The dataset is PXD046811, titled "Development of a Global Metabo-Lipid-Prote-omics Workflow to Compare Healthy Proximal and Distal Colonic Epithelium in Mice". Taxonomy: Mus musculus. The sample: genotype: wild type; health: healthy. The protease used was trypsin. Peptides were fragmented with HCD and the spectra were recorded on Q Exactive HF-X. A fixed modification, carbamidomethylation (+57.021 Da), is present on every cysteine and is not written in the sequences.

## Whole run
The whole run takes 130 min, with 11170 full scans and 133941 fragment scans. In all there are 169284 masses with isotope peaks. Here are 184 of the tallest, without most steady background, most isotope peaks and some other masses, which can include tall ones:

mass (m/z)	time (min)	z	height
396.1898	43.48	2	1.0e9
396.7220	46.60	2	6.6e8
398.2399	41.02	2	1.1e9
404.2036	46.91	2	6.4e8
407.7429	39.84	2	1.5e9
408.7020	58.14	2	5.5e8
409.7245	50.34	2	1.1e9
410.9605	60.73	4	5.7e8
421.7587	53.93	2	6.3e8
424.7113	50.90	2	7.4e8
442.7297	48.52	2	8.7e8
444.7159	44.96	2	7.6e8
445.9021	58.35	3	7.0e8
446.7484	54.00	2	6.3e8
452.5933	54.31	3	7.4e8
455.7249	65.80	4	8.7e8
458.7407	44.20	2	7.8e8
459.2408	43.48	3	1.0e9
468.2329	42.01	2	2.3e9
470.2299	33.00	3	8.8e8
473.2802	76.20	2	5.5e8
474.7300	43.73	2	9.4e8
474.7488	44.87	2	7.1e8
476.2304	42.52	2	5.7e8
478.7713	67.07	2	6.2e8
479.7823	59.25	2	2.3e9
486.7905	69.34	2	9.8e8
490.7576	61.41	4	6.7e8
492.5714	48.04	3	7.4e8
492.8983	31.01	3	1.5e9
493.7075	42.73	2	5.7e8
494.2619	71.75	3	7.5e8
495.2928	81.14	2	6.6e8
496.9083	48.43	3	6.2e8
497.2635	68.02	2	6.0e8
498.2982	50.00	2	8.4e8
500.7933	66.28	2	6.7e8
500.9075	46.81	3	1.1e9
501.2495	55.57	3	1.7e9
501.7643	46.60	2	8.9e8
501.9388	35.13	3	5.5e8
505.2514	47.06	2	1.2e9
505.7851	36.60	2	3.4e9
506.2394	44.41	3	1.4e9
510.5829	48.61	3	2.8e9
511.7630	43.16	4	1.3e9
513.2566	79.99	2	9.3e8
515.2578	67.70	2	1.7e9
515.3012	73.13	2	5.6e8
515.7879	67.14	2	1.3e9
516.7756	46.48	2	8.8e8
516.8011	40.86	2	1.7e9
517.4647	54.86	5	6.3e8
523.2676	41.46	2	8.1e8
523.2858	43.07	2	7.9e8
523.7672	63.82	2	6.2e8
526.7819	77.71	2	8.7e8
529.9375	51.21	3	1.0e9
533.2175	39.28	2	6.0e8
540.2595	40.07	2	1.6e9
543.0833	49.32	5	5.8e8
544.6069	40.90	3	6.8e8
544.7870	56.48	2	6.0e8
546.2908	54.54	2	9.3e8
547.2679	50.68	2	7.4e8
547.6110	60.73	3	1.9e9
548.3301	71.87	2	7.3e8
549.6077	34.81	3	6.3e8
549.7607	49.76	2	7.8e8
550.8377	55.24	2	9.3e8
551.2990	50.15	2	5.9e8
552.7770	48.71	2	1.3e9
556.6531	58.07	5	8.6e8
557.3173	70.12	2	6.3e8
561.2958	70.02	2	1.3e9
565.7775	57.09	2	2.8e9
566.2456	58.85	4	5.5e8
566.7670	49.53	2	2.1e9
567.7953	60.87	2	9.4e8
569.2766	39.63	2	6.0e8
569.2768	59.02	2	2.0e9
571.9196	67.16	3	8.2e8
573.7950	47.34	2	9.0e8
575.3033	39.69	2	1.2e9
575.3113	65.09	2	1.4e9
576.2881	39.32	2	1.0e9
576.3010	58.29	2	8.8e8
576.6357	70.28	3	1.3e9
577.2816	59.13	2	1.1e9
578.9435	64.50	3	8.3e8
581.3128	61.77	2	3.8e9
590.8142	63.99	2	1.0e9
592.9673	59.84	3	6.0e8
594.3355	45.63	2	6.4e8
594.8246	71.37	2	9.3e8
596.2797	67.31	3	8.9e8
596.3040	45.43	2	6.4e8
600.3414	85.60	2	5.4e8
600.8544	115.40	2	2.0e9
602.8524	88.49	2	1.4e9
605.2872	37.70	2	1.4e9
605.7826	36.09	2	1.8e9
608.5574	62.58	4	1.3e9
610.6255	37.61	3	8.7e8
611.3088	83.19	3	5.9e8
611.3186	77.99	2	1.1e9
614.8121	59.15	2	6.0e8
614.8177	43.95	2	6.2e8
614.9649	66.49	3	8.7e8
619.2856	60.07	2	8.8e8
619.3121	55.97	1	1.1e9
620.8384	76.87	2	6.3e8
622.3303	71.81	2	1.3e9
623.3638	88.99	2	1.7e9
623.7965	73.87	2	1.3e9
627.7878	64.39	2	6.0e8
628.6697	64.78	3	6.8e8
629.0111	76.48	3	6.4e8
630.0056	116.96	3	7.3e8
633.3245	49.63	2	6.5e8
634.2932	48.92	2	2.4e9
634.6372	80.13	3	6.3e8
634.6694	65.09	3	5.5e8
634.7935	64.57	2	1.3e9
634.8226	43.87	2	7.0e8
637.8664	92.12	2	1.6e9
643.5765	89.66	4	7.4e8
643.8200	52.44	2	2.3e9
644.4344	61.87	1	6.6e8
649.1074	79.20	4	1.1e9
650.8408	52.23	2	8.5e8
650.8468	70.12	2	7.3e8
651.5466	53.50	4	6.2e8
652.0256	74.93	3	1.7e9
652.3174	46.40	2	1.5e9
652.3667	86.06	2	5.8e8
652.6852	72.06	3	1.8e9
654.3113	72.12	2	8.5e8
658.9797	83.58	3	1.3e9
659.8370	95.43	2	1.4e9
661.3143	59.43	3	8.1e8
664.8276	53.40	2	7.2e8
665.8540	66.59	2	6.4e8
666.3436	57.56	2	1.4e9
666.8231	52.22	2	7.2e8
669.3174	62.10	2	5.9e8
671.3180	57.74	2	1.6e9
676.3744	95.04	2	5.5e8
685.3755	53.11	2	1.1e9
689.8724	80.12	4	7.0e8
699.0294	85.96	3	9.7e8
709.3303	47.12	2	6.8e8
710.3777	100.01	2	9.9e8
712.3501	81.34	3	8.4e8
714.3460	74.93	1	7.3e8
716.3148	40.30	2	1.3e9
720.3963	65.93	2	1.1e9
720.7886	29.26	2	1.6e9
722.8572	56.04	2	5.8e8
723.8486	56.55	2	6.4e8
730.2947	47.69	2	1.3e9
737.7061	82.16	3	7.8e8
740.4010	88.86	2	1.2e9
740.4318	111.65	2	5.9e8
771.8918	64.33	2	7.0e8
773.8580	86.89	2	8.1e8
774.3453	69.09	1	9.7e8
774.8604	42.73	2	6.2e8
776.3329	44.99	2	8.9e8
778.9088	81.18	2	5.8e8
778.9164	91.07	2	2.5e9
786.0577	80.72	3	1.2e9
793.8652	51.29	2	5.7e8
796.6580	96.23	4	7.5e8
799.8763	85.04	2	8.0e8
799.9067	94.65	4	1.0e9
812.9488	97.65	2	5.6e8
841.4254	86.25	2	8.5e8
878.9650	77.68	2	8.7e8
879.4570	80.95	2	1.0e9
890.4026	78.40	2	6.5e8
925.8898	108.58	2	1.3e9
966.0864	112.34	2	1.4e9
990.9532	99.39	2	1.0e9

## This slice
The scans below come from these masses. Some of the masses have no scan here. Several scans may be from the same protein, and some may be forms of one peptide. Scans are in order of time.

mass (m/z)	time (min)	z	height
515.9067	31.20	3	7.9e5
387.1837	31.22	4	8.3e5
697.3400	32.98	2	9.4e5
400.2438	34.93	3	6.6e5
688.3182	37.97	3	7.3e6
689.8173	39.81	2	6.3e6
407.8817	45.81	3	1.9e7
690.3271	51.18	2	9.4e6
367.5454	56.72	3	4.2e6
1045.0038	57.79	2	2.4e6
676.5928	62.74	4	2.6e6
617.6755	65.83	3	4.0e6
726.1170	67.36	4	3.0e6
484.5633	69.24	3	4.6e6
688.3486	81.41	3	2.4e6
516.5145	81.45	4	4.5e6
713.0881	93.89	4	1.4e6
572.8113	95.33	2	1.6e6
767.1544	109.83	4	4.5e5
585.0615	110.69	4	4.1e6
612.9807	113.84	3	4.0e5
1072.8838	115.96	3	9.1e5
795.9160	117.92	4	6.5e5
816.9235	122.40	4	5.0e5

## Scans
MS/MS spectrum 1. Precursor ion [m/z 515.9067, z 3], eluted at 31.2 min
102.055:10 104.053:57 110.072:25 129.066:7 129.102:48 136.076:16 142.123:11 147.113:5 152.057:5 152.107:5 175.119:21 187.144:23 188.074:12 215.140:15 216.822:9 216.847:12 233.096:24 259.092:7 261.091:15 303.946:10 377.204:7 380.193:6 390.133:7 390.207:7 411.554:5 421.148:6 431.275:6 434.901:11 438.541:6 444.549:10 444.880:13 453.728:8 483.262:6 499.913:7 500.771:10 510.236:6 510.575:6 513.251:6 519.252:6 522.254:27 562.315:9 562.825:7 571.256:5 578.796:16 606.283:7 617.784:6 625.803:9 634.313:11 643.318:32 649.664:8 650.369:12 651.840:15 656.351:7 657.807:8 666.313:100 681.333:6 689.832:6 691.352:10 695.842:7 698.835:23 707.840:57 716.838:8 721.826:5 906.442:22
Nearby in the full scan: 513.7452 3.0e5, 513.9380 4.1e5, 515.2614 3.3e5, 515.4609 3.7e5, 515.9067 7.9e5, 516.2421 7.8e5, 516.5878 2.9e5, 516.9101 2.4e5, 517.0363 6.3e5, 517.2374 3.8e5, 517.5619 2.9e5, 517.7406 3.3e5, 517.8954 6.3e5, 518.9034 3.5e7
Likeliest peptide: MEELHSQEMQKR
Assignment confidence: 0.90
Source protein: Splicing factor, proline- and glutamine-rich (Sfpq, Q8VIJ6)
Marked peaks: 102.055 E immonium, 104.053 M immonium, 110.072 H immonium, 175.119 y1, 233.096 a2, 259.092 EE internal, 261.091 b2, 380.193 ELH internal, 390.133 b3, 431.275 y3, 453.728 y7²⁺, 510.236 precursor-NH3³⁺, 510.575 precursor-NH3³⁺ 13C, 513.251 y8-H2O²⁺, 522.254 y8²⁺, 562.315 y4, 578.796 y9²⁺, 634.313 y10-H2O²⁺, 643.318 y10²⁺, 691.352 y5, 698.835 y11-H2O²⁺, 707.840 y11²⁺, 906.442 y7

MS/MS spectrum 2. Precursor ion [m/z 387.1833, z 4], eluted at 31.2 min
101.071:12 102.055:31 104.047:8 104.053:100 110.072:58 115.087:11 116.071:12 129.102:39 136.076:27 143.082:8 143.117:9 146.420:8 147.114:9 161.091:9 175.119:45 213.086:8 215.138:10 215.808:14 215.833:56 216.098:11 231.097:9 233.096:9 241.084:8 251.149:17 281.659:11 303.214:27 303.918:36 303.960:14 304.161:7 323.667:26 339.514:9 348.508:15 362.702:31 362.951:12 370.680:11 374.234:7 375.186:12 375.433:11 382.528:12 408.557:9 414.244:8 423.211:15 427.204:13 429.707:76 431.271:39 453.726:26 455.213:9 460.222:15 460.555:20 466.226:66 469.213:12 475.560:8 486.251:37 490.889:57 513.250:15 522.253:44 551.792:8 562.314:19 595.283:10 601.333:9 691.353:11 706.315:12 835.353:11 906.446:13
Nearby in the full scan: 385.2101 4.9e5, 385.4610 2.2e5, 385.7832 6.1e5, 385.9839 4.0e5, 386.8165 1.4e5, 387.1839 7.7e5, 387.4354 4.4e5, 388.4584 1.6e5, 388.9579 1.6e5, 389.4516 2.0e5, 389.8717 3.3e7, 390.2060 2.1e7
Same neutral mass as scan 1, at another charge and at about the same time. Shared peaks include that scan's y1, y3, y4, y5, y7, y7²⁺ and y8²⁺.
Likeliest peptide: MEELHSQEMQKR
Assignment confidence: 0.99
Source protein: Splicing factor, proline- and glutamine-rich (Sfpq, Q8VIJ6)
Marked peaks: 101.071 Q immonium, 102.055 E immonium, 104.053 M immonium, 110.072 H immonium, 175.119 y1, 233.096 a2, 281.659 y4²⁺, 303.214 y2, 348.508 y8³⁺, 414.244 y3-NH3, 431.271 y3, 453.726 y7²⁺, 513.250 y8-H2O²⁺, 522.253 y8²⁺, 562.314 y4, 691.353 y5, 906.446 y7

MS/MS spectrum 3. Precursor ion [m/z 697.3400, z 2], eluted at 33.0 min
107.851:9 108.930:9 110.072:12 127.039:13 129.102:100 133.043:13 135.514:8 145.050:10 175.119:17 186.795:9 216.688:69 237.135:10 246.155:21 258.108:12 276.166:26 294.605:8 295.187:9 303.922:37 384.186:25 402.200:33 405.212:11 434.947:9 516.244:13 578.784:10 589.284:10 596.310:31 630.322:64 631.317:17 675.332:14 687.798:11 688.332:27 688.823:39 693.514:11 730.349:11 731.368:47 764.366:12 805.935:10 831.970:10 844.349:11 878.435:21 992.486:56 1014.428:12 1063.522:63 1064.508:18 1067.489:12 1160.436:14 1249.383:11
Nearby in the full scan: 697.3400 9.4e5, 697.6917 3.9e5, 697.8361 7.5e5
Likeliest peptide: SDKANFTPQETR
Assignment confidence: 0.99
Source protein: Breast carcinoma-amplified sequence 1 homolog (Bcas1, Q80YN3)
Marked peaks: 175.119 y1, 258.108 QE internal, 276.166 y2, 384.186 b4-H2O, 402.200 b4, 405.212 y3, 516.244 b5, 596.310 y10²⁺, 630.322 y5, 688.332 precursor-H2O²⁺, 688.823 precursor-NH3²⁺, 731.368 y6, 764.366 b7, 878.435 y7, 992.486 y8, 1063.522 y9

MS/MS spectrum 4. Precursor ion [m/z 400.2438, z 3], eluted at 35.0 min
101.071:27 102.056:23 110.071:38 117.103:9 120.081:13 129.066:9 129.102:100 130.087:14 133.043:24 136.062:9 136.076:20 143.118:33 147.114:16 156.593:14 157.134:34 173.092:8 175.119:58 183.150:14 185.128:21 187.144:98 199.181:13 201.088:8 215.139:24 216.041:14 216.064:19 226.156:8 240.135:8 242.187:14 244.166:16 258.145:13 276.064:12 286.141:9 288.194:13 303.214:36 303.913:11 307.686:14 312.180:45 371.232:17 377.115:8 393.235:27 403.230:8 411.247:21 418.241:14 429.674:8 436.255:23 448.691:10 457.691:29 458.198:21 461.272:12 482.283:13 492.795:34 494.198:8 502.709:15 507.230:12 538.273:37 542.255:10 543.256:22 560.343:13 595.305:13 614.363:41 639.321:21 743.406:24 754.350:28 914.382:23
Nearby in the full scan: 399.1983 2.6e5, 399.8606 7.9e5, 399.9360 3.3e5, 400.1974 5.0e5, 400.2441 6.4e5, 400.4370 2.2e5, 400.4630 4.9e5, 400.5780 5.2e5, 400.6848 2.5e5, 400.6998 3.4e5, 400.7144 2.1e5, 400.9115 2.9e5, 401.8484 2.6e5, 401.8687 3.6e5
Likeliest peptide: TLIKEPVDKR
Assignment confidence: 0.99
Source protein: Histone-lysine N-methyltransferase SETD2 (Setd2, E9Q5F9)
Marked peaks: 102.056 E immonium, 175.119 y1, 187.144 a2, 215.139 b2, 303.214 y2, 307.686 y5²⁺, 371.232 IKE internal, 418.241 y3, 436.255 y7²⁺, 492.795 y8²⁺, 614.363 y5, 743.406 y6

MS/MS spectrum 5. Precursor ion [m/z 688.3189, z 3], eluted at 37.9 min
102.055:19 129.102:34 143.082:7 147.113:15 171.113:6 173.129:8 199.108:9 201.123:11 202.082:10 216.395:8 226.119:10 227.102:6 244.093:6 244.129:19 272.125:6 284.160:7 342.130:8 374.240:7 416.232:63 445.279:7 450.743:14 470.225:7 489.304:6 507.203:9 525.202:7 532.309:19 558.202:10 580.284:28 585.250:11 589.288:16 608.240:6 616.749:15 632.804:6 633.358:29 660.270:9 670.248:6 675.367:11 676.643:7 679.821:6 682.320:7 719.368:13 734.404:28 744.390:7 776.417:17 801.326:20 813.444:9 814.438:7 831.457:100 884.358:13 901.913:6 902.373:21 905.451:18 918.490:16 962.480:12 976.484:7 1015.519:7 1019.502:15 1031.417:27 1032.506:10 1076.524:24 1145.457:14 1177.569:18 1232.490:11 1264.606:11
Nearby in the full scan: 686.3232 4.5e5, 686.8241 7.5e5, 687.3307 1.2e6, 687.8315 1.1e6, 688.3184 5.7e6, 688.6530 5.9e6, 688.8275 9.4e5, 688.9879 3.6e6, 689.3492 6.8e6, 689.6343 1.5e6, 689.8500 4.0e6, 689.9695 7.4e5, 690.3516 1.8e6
Likeliest peptide: KDPEDTDTENSPTTSANLK
Assignment confidence: 0.99
Source protein: a variant or close relative of Breast carcinoma-amplified sequence 1 homolog (Bcas1, Q80YN3)
Marked peaks: 102.055 E immonium, 129.102 y1-H2O, 147.113 y1, 171.113 PT-CO internal, 199.108 PT internal, 202.082 NS internal, 226.119 b2-H2O, 227.102 b2-NH3, 244.093 EN internal, 244.129 b2, 342.130 DPE internal, 374.240 y3, 416.232 y8²⁺, 445.279 y4, 450.743 y9-H2O²⁺, 470.225 b4, 507.203 b9-H2O²⁺, 532.309 y5, 558.202 PEDTD internal, 585.250 b5, 608.240 b11-NH3²⁺, 616.749 b11²⁺, 633.358 y6, 682.320 precursor-H2O³⁺, 734.404 y7, 801.326 b7, 813.444 y8-H2O, 814.438 y8-NH3, 831.457 y8, 884.358 b8-H2O, 902.373 b8, 918.490 y9, 1031.417 b9, 1145.457 b10, 1232.490 b11
Apparently also in the isolation window: AAEEAWTQSQQK, 2+, precursor 688.83. Ions: 143.082 b2, 272.125 b3, 719.368 y6, 905.451 y7, 976.484 y8

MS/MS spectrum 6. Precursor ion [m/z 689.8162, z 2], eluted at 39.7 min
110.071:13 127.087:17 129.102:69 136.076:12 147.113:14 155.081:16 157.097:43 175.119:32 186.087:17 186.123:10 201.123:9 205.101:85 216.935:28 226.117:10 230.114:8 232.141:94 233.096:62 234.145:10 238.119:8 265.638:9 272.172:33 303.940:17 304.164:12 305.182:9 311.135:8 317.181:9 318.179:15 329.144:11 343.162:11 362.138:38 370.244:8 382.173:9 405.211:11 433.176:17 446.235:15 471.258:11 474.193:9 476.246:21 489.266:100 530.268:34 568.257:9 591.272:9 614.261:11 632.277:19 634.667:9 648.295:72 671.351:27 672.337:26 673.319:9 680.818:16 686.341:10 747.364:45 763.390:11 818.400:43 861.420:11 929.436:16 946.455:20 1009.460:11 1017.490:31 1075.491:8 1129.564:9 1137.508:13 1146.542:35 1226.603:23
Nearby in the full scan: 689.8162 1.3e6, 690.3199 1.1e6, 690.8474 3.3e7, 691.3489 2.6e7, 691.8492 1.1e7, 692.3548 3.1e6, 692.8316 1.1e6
Likeliest peptide: TMEAQAVGDASGKN
Assignment confidence: 0.99
Source protein: Breast carcinoma-amplified sequence 1 homolog (Bcas1, Q80YN3)
Marked peaks: 205.101 a2, 233.096 b2, 311.135 EAQ-H2O internal, 318.179 y3, 329.144 EAQ internal, 343.162 AVGD internal, 362.138 b3, 405.211 y4, 433.176 b4, 476.246 y5, 591.272 y6, 614.261 b6-H2O, 632.277 b6, 648.295 y7, 680.818 precursor-H2O²⁺, 747.364 y8, 818.400 y9, 929.436 y10-NH3, 946.455 y10, 1017.490 y11, 1146.542 y12

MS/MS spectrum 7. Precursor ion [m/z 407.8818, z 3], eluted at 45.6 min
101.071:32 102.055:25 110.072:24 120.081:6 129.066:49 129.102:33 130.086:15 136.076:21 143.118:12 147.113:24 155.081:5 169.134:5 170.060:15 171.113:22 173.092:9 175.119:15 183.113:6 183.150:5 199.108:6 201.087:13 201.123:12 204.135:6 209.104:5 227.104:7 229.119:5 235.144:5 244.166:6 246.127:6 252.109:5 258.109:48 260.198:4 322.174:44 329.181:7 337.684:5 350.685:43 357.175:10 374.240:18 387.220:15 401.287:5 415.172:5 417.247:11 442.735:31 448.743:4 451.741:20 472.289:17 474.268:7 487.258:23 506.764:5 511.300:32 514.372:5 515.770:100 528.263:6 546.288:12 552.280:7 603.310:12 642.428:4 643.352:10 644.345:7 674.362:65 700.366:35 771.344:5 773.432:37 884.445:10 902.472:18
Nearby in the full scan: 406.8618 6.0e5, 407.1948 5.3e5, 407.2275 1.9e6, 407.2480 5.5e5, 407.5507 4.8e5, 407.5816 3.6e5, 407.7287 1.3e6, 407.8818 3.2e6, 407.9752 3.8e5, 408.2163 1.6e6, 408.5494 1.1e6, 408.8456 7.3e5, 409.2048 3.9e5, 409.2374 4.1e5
Likeliest peptide: RYHRSSPYR
Assignment confidence: 0.65
Source protein: Histone-lysine N-methyltransferase SETD2 (Setd2, E9Q5F9), if the peptide is right
Marked peaks: 110.072 H immonium, 136.076 Y immonium, 175.119 y1, 229.119 b3²⁺, 350.685 b5²⁺, 442.735 b7²⁺, 451.741 y7²⁺, 700.366 b5, 884.445 b7, 902.472 y7

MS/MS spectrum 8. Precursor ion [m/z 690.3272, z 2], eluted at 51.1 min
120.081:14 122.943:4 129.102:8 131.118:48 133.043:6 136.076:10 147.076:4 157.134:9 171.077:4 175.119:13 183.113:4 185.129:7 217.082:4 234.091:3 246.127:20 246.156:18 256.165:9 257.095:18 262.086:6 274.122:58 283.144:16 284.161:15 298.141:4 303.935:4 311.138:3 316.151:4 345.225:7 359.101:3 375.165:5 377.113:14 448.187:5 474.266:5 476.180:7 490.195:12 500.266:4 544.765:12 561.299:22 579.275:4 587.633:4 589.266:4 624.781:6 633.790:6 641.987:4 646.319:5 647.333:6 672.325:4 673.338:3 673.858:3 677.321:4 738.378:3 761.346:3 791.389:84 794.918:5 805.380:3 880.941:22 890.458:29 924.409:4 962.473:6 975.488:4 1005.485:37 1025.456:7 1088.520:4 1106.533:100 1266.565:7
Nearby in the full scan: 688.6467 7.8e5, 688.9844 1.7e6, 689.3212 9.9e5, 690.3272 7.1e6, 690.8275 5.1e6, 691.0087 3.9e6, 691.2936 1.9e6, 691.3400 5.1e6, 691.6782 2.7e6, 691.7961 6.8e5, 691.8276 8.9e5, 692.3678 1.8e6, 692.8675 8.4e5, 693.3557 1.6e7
Likeliest peptide: LCTDVTESEVAR
Assignment confidence: 0.99
Source protein: Mitochondrial-processing peptidase subunit beta (Pmpcb, Q9CXT8)
Marked peaks: 133.043 C(cam) immonium, 175.119 y1, 217.082 TD internal, 234.091 CT-CO internal, 246.127 a2, 246.156 y2, 262.086 CT internal, 274.122 b2, 298.141 TDV-H2O internal, 316.151 TDV internal, 345.225 y3, 359.101 CTD-H2O internal, 377.113 CTD internal, 474.266 y4, 476.180 CTDV internal, 490.195 b4, 544.765 y10-H2O²⁺, 561.299 y5, 589.266 b5, 624.781 y11-H2O²⁺, 633.790 y11²⁺, 672.325 y6-H2O, 791.389 y7, 890.458 y8, 1005.485 y9, 1088.520 y10-H2O, 1106.533 y10, 1266.565 y11

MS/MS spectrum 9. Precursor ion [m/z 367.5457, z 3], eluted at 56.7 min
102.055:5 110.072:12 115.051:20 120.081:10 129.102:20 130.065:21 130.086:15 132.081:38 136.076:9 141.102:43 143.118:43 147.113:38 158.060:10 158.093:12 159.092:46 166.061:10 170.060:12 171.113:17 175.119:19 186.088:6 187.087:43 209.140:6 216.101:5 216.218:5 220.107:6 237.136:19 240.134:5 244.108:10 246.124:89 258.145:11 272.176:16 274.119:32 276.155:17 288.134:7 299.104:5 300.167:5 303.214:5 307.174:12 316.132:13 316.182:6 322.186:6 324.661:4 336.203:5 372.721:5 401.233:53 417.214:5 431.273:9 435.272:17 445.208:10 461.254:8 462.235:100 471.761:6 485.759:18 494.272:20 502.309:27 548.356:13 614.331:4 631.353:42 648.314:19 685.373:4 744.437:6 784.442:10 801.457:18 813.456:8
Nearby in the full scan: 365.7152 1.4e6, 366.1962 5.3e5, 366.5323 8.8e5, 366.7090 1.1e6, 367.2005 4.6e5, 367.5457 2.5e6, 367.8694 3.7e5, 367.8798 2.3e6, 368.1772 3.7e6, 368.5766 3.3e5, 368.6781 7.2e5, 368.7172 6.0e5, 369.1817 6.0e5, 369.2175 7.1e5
Likeliest peptide: LWGLEAQKR
Assignment confidence: 0.99
Source protein: SUMO-activating enzyme subunit 1 (Sae1, Q9R1T2)
Marked peaks: 102.055 E immonium, 158.093 y1-NH3, 159.092 W immonium, 175.119 y1, 272.176 a2, 300.167 b2, 303.214 y2, 307.174 y5-H2O²⁺, 316.182 y5²⁺, 372.721 y6²⁺, 401.233 y7²⁺, 431.273 y3, 485.759 y8-NH3²⁺, 494.272 y8²⁺, 502.309 y4, 614.331 y5-NH3, 631.353 y5, 744.437 y6, 801.457 y7

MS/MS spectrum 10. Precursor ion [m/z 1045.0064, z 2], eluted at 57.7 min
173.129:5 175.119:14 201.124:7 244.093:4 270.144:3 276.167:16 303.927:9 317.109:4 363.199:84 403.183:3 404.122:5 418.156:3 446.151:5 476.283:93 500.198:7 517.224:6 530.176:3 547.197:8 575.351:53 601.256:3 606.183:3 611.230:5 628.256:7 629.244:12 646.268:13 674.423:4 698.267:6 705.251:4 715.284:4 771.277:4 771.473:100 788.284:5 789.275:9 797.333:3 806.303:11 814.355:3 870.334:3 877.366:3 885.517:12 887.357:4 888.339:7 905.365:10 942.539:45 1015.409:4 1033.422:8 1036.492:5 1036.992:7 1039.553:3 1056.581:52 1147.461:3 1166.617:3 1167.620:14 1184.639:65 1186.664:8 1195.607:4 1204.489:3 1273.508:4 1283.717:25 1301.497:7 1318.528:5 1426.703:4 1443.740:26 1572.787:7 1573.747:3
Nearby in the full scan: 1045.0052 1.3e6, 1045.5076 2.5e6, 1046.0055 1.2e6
Likeliest peptide: VTSDNECVQNGNPVVLSTR
Assignment confidence: 0.99
Source protein: Breast carcinoma-amplified sequence 1 homolog (Bcas1, Q80YN3)
Marked peaks: 173.129 a2, 175.119 y1, 201.124 b2, 244.093 NE internal, 270.144 b3-H2O, 276.167 y2, 317.109 SDN internal, 363.199 y3, 403.183 b4, 404.122 NEC internal, 418.156 TSDN internal, 446.151 SDNE internal, 476.283 y4, 500.198 b5-NH3, 517.224 b5, 575.351 y5, 628.256 b6-H2O, 629.244 b6-NH3, 646.268 b6, 674.423 y6, 771.473 y7, 788.284 b7-H2O, 789.275 b7-NH3, 806.303 b7, 885.517 y8, 887.357 b8-H2O, 888.339 b8-NH3, 905.365 b8, 942.539 y9, 1015.409 b9-H2O, 1033.422 b9, 1036.492 precursor-NH3²⁺, 1036.992 precursor-NH3²⁺ 13C, 1039.553 y10-NH3, 1056.581 y10, 1147.461 b10, 1167.620 y11-NH3, 1184.639 y11, 1204.489 b11, 1283.717 y12, 1301.497 b12-NH3, 1318.528 b12, 1426.703 y13-NH3, 1443.740 y13, 1572.787 y14

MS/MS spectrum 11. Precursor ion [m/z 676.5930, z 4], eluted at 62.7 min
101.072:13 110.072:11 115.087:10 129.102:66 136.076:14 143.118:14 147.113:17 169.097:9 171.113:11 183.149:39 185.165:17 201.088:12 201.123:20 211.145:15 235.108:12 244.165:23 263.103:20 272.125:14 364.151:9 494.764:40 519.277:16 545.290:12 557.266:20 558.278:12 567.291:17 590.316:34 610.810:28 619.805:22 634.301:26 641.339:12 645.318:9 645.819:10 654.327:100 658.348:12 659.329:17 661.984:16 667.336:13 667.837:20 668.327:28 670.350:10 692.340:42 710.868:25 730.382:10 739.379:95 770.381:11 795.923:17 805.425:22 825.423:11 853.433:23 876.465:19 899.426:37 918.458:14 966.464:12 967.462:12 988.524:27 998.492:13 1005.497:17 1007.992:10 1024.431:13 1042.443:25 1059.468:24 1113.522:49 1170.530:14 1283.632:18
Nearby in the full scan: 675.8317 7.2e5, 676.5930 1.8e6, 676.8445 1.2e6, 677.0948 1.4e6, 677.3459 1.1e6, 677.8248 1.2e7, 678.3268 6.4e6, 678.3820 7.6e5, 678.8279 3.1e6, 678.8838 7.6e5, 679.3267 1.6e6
Likeliest peptide: VIQHYEEVDLGISSSKDNVATSSPK
Assignment confidence: 0.99
Source protein: Breast carcinoma-amplified sequence 1 homolog (Bcas1, Q80YN3)
Marked peaks: 101.072 Q immonium, 110.072 H immonium, 129.102 y1-H2O, 136.076 Y immonium, 143.118 LG-CO internal, 147.113 y1, 171.113 LG internal, 185.165 a2, 201.123 IS internal, 244.165 y2, 272.125 SSP internal, 519.277 y5, 557.266 b9²⁺, 567.291 y11²⁺, 590.316 y6, 610.810 y12²⁺, 641.339 b5, 645.819 y13-NH3²⁺, 654.327 y13²⁺, 710.868 y14²⁺, 730.382 y15-H2O²⁺, 739.379 y15²⁺, 770.381 b6, 795.923 y16²⁺, 853.433 y17²⁺, 899.426 b7, 918.458 y9, 998.492 b8, 1007.992 b18²⁺, 1113.522 b9, 1283.632 b11

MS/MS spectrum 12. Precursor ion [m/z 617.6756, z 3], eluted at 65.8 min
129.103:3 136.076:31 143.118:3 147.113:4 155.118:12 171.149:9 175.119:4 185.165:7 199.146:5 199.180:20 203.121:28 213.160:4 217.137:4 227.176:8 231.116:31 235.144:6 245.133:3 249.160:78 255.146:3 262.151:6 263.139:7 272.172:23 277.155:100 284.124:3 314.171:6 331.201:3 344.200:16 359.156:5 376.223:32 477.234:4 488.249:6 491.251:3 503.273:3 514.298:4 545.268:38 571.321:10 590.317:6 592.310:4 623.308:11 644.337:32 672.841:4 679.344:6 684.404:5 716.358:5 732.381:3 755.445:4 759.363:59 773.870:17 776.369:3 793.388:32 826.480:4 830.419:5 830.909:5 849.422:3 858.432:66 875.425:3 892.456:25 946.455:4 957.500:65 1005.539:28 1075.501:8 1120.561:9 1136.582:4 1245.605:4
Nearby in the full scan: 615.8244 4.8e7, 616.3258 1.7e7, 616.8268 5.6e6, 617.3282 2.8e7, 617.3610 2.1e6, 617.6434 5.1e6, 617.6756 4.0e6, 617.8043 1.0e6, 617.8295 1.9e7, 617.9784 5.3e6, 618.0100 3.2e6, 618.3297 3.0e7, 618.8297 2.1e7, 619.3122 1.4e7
Likeliest peptide: YIHDKSPAIAALGPIER
Assignment confidence: 0.90
Source protein: Mitochondrial-processing peptidase subunit beta (Pmpcb, Q9CXT8)
Marked peaks: 136.076 Y immonium, 175.119 y1, 249.160 a2, 277.155 b2, 514.298 y4, 571.321 y5, 684.404 y6, 755.445 y7, 826.480 y8
Apparently also in the isolation window: IYVVDVGSEPR, 2+, precursor 617.33. Ions: 272.172 y2, 376.223 b3, 488.249 y4, 545.268 y5, 590.317 b5, 644.337 y6, 759.363 y7, 858.432 y8, 957.500 y9, 1120.561 y10

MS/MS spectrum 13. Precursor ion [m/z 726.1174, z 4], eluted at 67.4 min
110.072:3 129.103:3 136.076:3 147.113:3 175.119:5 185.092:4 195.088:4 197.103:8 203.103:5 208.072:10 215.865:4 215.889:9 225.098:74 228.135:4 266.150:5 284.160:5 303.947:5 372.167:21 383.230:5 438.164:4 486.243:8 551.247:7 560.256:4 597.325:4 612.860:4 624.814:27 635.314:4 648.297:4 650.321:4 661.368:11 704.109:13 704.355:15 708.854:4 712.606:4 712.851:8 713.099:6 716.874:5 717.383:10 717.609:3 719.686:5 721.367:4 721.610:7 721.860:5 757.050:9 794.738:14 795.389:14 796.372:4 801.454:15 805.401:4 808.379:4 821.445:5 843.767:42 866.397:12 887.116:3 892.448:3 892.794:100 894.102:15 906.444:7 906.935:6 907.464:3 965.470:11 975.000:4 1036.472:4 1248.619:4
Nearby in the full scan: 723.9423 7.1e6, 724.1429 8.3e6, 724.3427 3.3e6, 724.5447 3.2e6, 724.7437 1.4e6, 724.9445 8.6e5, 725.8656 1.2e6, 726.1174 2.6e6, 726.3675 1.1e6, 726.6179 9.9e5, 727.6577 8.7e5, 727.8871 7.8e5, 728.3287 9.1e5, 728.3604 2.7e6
Likeliest peptide: SHFFLTLSRPVPGRPGDQGTDSSAASGR picked at isotope +1
Assignment confidence: 0.90
Source protein: Breast carcinoma-amplified sequence 1 homolog (Bcas1, Q80YN3)
Marked peaks: 110.072 H immonium, 175.119 y1, 197.103 a2, 225.098 b2, 372.167 b3, 635.314 y7, 704.109 y27⁴⁺, 704.355 y27⁴⁺ 13C, 721.367 precursor-H2O⁴⁺, 721.610 precursor-NH3⁴⁺, 721.860 precursor-NH3⁴⁺ 13C, 757.050 y23³⁺, 794.738 y24³⁺, 808.379 y17²⁺, 843.767 y25³⁺, 892.794 y26³⁺, 906.444 y19²⁺, 1036.472 y11

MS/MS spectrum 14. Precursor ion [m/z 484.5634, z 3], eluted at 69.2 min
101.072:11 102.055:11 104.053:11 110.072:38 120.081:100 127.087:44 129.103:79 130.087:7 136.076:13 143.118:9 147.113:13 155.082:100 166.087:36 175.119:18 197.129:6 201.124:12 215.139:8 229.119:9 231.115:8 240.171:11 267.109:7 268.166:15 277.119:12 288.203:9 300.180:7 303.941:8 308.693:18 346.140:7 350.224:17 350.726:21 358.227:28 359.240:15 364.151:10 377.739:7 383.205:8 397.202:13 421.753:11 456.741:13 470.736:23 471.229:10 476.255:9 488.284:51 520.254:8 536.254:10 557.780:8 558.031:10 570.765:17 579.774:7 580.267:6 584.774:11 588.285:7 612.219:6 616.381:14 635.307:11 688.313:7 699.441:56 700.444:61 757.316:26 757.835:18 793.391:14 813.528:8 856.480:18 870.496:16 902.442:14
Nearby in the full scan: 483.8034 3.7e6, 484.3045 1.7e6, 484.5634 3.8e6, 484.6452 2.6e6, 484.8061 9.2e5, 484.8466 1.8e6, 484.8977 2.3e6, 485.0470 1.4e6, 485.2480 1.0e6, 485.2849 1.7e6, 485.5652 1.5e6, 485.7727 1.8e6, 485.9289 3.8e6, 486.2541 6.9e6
Likeliest peptide: LDSSRPHFMSQF
Assignment confidence: 0.99
Source protein: Methionine aminopeptidase 1 (Metap1, Q8BP48)
Marked peaks: 101.072 Q immonium, 104.053 M immonium, 110.072 H immonium, 120.081 F immonium, 166.087 y1, 201.124 a2, 229.119 b2, 277.119 y2-NH3, 364.151 y3-NH3, 397.202 b7²⁺, 470.736 b8²⁺, 536.254 b9²⁺, 570.765 b10-H2O²⁺, 579.774 b10²⁺, 793.391 b7

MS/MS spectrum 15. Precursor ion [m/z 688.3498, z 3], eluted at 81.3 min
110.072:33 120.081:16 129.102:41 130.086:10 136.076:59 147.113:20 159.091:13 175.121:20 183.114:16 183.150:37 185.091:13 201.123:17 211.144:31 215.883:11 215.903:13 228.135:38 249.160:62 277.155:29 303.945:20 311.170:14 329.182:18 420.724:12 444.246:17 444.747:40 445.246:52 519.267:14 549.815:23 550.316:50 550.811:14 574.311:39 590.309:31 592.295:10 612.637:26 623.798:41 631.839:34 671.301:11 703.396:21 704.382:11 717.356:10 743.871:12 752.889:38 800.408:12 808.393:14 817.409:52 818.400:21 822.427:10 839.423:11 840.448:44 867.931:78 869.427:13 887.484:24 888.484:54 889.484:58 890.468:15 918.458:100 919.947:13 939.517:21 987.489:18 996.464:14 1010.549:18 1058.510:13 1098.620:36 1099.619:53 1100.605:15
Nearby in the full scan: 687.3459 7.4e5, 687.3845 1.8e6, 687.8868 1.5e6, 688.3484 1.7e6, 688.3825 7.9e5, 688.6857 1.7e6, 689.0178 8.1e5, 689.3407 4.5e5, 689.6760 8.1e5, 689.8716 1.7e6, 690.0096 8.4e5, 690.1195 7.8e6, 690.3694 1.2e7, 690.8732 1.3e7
Likeliest peptide: AGVTTEEIDHAVHLACIAR
Assignment confidence: 0.99
Source protein: Methionine aminopeptidase 1 (Metap1, Q8BP48)
Marked peaks: 110.072 H immonium, 175.121 y1, 228.135 b3, 311.170 b4-H2O, 329.182 b4, 420.724 y7²⁺, 519.267 y4, 574.311 y10²⁺, 590.309 y5, 612.637 y16³⁺, 703.396 y6, 752.889 y13²⁺, 808.393 y14-H2O²⁺, 817.409 y14²⁺, 840.448 y7, 867.931 y15²⁺, 918.458 y16²⁺, 939.517 y8, 987.489 y18-H2O²⁺, 1010.549 y9

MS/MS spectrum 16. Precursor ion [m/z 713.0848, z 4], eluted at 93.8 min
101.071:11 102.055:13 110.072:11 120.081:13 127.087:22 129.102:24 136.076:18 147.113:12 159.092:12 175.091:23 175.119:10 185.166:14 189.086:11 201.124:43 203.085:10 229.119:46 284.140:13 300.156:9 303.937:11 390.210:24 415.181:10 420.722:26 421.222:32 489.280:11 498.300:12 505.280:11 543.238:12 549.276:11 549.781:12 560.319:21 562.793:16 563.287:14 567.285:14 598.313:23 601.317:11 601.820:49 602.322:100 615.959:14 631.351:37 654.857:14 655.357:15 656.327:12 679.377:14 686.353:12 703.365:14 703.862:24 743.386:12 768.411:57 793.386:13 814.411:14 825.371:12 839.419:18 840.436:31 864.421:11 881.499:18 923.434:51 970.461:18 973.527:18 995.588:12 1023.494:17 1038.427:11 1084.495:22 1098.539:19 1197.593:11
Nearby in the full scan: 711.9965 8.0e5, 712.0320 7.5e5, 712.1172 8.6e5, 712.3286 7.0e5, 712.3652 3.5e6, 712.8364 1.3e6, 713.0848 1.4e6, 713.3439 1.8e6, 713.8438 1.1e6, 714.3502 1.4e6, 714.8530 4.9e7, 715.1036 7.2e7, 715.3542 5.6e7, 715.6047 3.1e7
Likeliest peptide: VLQ[Deamidated]EDKDHWDDVKEEMTSALATMR picked at isotope +1
Assignment confidence: 0.20
Other contenders: MPSSASM[Oxidation]SHHHSSGLRSSISSTSYRR (confidence 0.15); VLQEDKDHWDDVKEEMTSALATMR picked at isotope +2 (confidence 0.15)
Source protein: MAP kinase-activated protein kinase 3 (Mapkapk3, Q3UMW7), if the peptide is right
Marked peaks under the best match: 102.055 E immonium, 110.072 H immonium, 159.092 W immonium, 175.119 y1, 185.166 a2

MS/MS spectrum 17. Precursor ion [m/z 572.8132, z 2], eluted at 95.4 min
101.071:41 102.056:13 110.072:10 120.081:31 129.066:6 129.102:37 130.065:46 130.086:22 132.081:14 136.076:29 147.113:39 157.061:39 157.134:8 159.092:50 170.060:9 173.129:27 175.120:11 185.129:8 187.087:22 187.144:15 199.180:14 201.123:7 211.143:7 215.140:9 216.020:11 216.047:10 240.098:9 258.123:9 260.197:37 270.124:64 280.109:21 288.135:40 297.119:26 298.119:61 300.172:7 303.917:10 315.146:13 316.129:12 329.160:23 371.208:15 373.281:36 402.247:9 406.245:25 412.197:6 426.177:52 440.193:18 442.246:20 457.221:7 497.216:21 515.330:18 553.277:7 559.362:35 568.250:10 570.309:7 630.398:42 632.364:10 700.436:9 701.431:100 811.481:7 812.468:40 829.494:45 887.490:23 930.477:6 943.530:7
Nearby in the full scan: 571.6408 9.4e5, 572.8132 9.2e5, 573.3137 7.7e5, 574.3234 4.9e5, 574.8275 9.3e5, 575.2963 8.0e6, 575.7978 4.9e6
Likeliest peptide: EWQAAWLLK
Assignment confidence: 0.99
Source protein: Deoxyribose-phosphate aldolase (Dera, Q91YP3)
Marked peaks: 101.071 Q immonium, 102.056 a1, 129.102 y1-H2O, 130.086 y1-NH3, 147.113 y1, 159.092 W immonium, 258.123 AW internal, 260.197 y2, 288.135 a2, 298.119 b2-H2O, 300.172 WL internal, 315.146 WQ internal, 316.129 b2, 329.160 AAW internal, 371.208 AWL internal, 373.281 y3, 426.177 b3-H2O, 442.246 AAWL internal, 457.221 WQAA internal, 497.216 b4-H2O, 559.362 y4, 568.250 b5-H2O, 630.398 y5, 701.431 y6, 812.468 y7-NH3, 829.494 y7

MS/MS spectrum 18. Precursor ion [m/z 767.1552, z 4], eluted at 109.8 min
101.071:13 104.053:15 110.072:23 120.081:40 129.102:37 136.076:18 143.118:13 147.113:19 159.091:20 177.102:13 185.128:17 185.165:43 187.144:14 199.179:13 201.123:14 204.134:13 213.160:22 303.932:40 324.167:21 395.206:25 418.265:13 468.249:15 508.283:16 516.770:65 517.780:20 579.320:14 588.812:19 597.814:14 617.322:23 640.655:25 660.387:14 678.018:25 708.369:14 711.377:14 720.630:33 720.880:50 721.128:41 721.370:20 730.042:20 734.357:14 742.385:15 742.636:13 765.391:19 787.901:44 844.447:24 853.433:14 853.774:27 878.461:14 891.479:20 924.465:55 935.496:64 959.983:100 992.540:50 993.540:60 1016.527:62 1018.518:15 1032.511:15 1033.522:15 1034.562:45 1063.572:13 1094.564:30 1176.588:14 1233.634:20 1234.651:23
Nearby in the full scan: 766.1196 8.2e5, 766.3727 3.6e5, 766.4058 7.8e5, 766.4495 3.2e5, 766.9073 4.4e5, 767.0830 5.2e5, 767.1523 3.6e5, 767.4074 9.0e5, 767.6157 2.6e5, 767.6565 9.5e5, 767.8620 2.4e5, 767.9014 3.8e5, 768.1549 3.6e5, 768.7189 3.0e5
Likeliest peptide: VSHALAEGLGVIACIGEKLDEREAGITEK
Assignment confidence: 0.99
Source protein: Triosephosphate isomerase (Tpi1, P17751)
Marked peaks: 110.072 H immonium, 129.102 y1-H2O, 147.113 y1, 185.128 AL internal, 185.165 VI-CO internal, 213.160 VI internal, 324.167 b3, 395.206 b4, 468.249 b10²⁺, 508.283 b5, 516.770 y9²⁺, 517.780 b11²⁺, 579.320 b6, 678.018 y18³⁺, 708.369 b7, 720.630 y27⁴⁺, 720.880 y27⁴⁺ 13C, 721.128 y27⁴⁺ 13C2, 730.042 y20³⁺, 742.385 y28⁴⁺, 742.636 y28⁴⁺ 13C, 765.391 b8, 787.901 y14²⁺, 844.447 y15²⁺, 853.433 y24³⁺, 853.774 y24³⁺ 13C, 878.461 b9, 924.465 y16²⁺, 935.496 b10, 959.983 y17²⁺, 1016.527 y18²⁺, 1034.562 b11, 1094.564 y20²⁺

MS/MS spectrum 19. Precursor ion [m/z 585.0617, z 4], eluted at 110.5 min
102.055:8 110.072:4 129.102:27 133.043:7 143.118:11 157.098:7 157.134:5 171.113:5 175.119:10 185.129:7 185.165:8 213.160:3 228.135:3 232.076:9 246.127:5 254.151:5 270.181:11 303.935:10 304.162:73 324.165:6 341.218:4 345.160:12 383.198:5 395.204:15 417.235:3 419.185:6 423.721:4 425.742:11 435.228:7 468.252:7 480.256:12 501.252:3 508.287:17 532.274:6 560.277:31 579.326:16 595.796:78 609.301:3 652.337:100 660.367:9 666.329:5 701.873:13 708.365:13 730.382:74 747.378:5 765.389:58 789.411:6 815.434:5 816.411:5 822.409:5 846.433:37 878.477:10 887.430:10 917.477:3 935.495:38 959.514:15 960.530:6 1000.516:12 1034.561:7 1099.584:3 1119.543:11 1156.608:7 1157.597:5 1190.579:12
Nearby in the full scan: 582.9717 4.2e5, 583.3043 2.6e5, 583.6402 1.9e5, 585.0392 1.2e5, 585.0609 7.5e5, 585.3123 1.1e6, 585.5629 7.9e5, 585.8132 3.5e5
Relative to scan 18, the neutral mass is about 728.37 Da lighter. Shared peaks include that scan's b5, b6, b7, b8, b9, b10, b10²⁺ and b11. Shifted by that mass, divided by the ion's charge: that scan's y14²⁺ to 423.721 (y7²⁺ here), y15²⁺ to 480.256 (y8²⁺ here), y16²⁺ to 560.277 (y9²⁺ here), y17²⁺ to 595.796 (y10²⁺ here), y18²⁺ to 652.337 (y11²⁺ here).
Likeliest peptide: VSHALAEGLGVIACIGEKLDER
Assignment confidence: 0.99
Source protein: Triosephosphate isomerase (Tpi1, P17751)
Marked peaks: 102.055 E immonium, 110.072 H immonium, 129.102 GV-CO internal, 133.043 C(cam) immonium, 143.118 GL-CO internal, 157.098 GV internal, 157.134 AL-CO internal, 171.113 GL internal, 175.119 y1, 185.129 AL internal, 185.165 VI-CO internal, 213.160 VI internal, 228.135 GLG internal, 232.076 AC internal, 270.181 LGV internal, 304.162 y2, 324.165 b3, 341.218 GVIA internal, 345.160 IAC internal, 383.198 b8²⁺, 395.204 b4, 419.185 y3, 423.721 y7²⁺, 435.228 y11³⁺, 468.252 b10²⁺, 480.256 y8²⁺, 508.287 b5, 532.274 y4, 560.277 y9²⁺, 579.326 b6, 595.796 y10²⁺, 652.337 y11²⁺, 660.367 y5, 701.873 y12²⁺, 708.365 b7, 730.382 y13²⁺, 747.378 b8-H2O, 765.389 b8, 789.411 y6, 815.434 y15²⁺, 846.433 y7, 878.477 b9, 917.477 b10-H2O, 935.495 b10, 959.514 y8, 1034.561 b11, 1119.543 y9, 1190.579 y10

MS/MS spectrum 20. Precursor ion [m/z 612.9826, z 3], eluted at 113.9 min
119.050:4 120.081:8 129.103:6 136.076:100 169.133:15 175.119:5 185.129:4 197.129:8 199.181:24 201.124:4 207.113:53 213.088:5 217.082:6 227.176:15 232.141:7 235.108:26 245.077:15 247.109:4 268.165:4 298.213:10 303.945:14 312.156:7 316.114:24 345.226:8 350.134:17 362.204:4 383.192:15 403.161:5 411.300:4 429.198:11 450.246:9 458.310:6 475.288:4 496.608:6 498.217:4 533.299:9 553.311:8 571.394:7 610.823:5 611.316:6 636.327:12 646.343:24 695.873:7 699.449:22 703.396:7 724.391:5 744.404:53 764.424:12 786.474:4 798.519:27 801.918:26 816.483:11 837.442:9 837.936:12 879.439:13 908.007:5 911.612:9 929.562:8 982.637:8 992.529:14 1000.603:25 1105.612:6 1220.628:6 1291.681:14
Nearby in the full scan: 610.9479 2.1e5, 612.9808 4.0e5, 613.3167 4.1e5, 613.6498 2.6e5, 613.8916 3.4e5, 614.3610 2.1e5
Likeliest peptide: YADPVADLLDKWGAFR
Assignment confidence: 0.99
Source protein: Carboxy-terminal domain RNA polymerase II polypeptide A small phosphatase 1 (Ctdsp1, P58466)
Marked peaks: 120.081 F immonium, 136.076 Y immonium, 169.133 PV-CO internal, 175.119 y1, 197.129 PV internal, 199.181 LL-CO internal, 207.113 a2, 213.088 DP internal, 227.176 LL internal, 235.108 b2, 268.165 PVA internal, 312.156 DPV internal, 350.134 b3, 383.192 ADPV internal, 450.246 y4, 496.608 y13³⁺, 553.311 y9²⁺, 610.823 y10²⁺, 636.327 y5, 646.343 y11²⁺, 695.873 y12²⁺, 744.404 y13²⁺, 764.424 y6, 801.918 y14²⁺, 837.442 y15²⁺, 837.936 y15²⁺ 13C, 879.439 y7, 992.529 y8, 1105.612 y9, 1291.681 y11
Apparently also in the isolation window: DEALVQLLLGR, 2+, precursor 613.86. Ions: 232.141 y2, 245.077 b2, 316.114 b3, 345.226 y3, 429.198 b4, 458.310 y4, 571.394 y5, 699.449 y6, 798.519 y7, 982.637 y9

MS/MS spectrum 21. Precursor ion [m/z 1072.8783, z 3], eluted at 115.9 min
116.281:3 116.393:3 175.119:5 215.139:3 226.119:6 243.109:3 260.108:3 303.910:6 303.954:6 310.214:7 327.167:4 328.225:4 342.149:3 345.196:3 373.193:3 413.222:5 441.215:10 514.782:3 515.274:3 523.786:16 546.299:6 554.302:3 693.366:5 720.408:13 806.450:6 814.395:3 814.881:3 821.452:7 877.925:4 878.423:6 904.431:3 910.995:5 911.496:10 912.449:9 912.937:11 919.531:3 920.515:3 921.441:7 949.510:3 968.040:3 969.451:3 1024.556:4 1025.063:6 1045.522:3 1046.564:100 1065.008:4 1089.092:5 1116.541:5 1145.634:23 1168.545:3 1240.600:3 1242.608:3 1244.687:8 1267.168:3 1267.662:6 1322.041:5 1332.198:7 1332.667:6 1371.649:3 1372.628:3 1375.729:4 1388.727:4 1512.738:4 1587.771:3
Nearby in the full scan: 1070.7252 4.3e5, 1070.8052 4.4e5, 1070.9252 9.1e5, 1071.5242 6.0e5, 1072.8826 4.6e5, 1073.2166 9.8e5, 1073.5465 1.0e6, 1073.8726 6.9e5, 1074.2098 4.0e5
Likeliest peptide: LTIMQFMNHPWINQSMVVPQTPLYTAR
Assignment confidence: 0.99
Source protein: MAP kinase-activated protein kinase 3 (Mapkapk3, Q3UMW7)
Marked peaks: 175.119 y1, 215.139 b2, 226.119 PQ internal, 243.109 NQ internal, 260.108 MQ internal, 310.214 b3-H2O, 327.167 PQT internal, 328.225 b3, 373.193 IMQ internal, 514.782 y9-H2O²⁺, 515.274 y9-NH3²⁺, 523.786 y9²⁺, 720.408 y6, 821.452 y7, 877.925 b14²⁺, 878.423 b14²⁺ 13C, 912.449 b15-H2O²⁺, 912.937 b15-NH3²⁺, 921.441 b15²⁺, 949.510 y8, 1046.564 y9, 1116.541 b9, 1145.634 y10, 1240.600 b21-NH3²⁺, 1244.687 y11, 1375.729 y12, 1512.738 b12

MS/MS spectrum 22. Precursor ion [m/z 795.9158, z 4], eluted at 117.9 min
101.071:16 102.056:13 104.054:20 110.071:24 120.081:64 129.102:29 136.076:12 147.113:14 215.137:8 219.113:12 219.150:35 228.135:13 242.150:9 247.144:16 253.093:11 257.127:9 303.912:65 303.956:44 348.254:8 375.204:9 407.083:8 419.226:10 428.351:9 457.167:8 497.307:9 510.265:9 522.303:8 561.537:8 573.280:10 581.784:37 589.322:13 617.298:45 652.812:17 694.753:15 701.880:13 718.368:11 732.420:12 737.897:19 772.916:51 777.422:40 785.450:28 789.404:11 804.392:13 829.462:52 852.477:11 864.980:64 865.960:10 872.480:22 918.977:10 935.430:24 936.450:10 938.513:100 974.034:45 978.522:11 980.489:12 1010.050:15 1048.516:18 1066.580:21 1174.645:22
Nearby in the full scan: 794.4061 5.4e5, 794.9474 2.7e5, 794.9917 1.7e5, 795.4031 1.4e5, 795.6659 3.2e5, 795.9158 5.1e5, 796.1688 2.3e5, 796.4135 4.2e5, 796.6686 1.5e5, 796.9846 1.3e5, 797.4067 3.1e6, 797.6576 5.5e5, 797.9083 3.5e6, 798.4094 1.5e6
Likeliest peptide: VFQDKDAMLNAAFALAADISSKSPVAVQGSK picked at isotope +1
Assignment confidence: 0.99
Source protein: Delta(3,5)-Delta(2,4)-dienoyl-CoA isomerase, mitochondrial (Ech1, O35459)
Marked peaks: 101.071 Q immonium, 104.054 M immonium, 120.081 F immonium, 129.102 y1-H2O, 147.113 y1, 219.113 AF internal, 219.150 a2, 228.135 LN internal, 247.144 b2, 257.127 NAA internal, 375.204 b3, 419.226 y4, 581.784 b10²⁺, 617.298 b11²⁺, 652.812 b12²⁺, 701.880 y14²⁺, 772.916 y16²⁺, 785.450 y8, 804.392 b7, 829.462 y17²⁺, 864.980 y18²⁺, 872.480 y9, 935.430 b8, 938.513 y19²⁺, 974.034 y20²⁺, 978.522 y29³⁺, 1048.516 b9, 1066.580 y22²⁺, 1174.645 y12

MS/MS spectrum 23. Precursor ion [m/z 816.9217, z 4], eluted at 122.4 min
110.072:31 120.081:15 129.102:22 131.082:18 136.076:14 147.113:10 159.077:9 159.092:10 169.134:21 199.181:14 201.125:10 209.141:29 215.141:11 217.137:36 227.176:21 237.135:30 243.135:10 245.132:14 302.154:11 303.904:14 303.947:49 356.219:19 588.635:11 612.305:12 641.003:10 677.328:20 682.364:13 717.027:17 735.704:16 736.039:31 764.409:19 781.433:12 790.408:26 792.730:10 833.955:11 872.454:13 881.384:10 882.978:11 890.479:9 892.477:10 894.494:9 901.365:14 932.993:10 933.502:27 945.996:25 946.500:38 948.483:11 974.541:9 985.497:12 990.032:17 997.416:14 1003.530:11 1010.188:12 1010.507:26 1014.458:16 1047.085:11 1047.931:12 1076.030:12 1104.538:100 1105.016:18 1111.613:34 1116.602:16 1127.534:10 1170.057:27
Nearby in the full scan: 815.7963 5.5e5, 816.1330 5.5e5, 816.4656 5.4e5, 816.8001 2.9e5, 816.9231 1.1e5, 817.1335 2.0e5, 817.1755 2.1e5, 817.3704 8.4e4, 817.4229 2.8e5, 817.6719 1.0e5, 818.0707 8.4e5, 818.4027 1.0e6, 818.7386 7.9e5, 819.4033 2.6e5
Likeliest peptide: HVFGESDELIGQ[Deamidated]KVSHALAEGLGVIACIGEK
Assignment confidence: 0.55
Other contenders: HVFGESDELIGQKVSHALAEGLGVIACIGEK picked at isotope +1 (confidence 0.20)
Source protein: Triosephosphate isomerase (Tpi1, P17751), if the peptide is right
Marked peaks under the best match: 110.072 H immonium, 120.081 F immonium, 129.102 y1-H2O, 147.113 y1, 209.141 a2, 237.135 b2, 356.219 ELI internal, 677.328 y6, 717.027 b20³⁺, 736.039 b21³⁺, 790.408 y7, 792.730 b23³⁺, 872.454 y8-NH3, 901.365 b8, 946.500 y9, 1010.188 y29³⁺, 1010.507 b19²⁺, 1014.458 b9, 1116.602 y11, 1127.534 b10

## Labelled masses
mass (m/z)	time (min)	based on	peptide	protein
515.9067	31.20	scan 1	MEELHSQEMQKR	Sfpq
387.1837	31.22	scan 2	MEELHSQEMQKR	Sfpq
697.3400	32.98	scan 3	SDKANFTPQETR	Bcas1
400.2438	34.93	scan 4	TLIKEPVDKR	Setd2
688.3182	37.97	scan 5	KDPEDTDTENSPTTSANLK	a variant or close relative of Bcas1
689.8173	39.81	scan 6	TMEAQAVGDASGKN	Bcas1
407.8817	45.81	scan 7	RYHRSSPYR (uncertain)	Setd2, if the peptide is right
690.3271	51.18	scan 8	LCTDVTESEVAR	Pmpcb
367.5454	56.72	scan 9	LWGLEAQKR	Sae1
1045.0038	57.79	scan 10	VTSDNECVQNGNPVVLSTR	Bcas1
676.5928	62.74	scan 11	VIQHYEEVDLGISSSKDNVATSSPK	Bcas1
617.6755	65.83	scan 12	YIHDKSPAIAALGPIER	Pmpcb
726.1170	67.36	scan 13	SHFFLTLSRPVPGRPGDQGTDSSAASGR picked at isotope +1	Bcas1
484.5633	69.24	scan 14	LDSSRPHFMSQF	Metap1
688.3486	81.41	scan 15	AGVTTEEIDHAVHLACIAR	Metap1
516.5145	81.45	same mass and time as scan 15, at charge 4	AGVTTEEIDHAVHLACIAR	Metap1
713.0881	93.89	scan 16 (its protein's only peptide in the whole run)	VLQ[Deamidated]EDKDHWDDVKEEMTSALATMR picked at isotope +1 (only a guess)	Mapkapk3, if the peptide is right (rests on one peptide)
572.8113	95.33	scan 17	EWQAAWLLK	Dera
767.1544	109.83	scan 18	VSHALAEGLGVIACIGEKLDEREAGITEK	Tpi1
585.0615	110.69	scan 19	VSHALAEGLGVIACIGEKLDER	Tpi1
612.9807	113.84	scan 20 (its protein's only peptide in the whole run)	YADPVADLLDKWGAFR	Ctdsp1 (rests on one peptide)
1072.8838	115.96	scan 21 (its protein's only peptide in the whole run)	LTIMQFMNHPWINQSMVVPQTPLYTAR	Mapkapk3 (rests on one peptide)
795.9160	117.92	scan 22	VFQDKDAMLNAAFALAADISSKSPVAVQGSK picked at isotope +1	Ech1
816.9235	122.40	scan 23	HVFGESDELIGQ[Deamidated]KVSHALAEGLGVIACIGEK (uncertain)	Tpi1, if the peptide is right

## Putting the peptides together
- Scans 3, 5, 6, 10, 11 and 13: 6 peptides of Breast carcinoma-amplified sequence 1 homolog (Bcas1, Q80YN3) or of its close relatives.
- Scans 8 and 12: 2 peptides of Mitochondrial-processing peptidase subunit beta (Pmpcb, Q9CXT8). These scans cover residues 388-399 and 457-473 of its 489 residues.
- Scans 14 and 15: 2 peptides of Methionine aminopeptidase 1 (Metap1, Q8BP48). These scans cover residues 159-177 and 375-386 of its 386 residues.
- Scans 18 and 19: 2 peptides of Triosephosphate isomerase (Tpi1, P17751). These scans cover residues 114-142 of its 249 residues. Scan 23 may belong here too.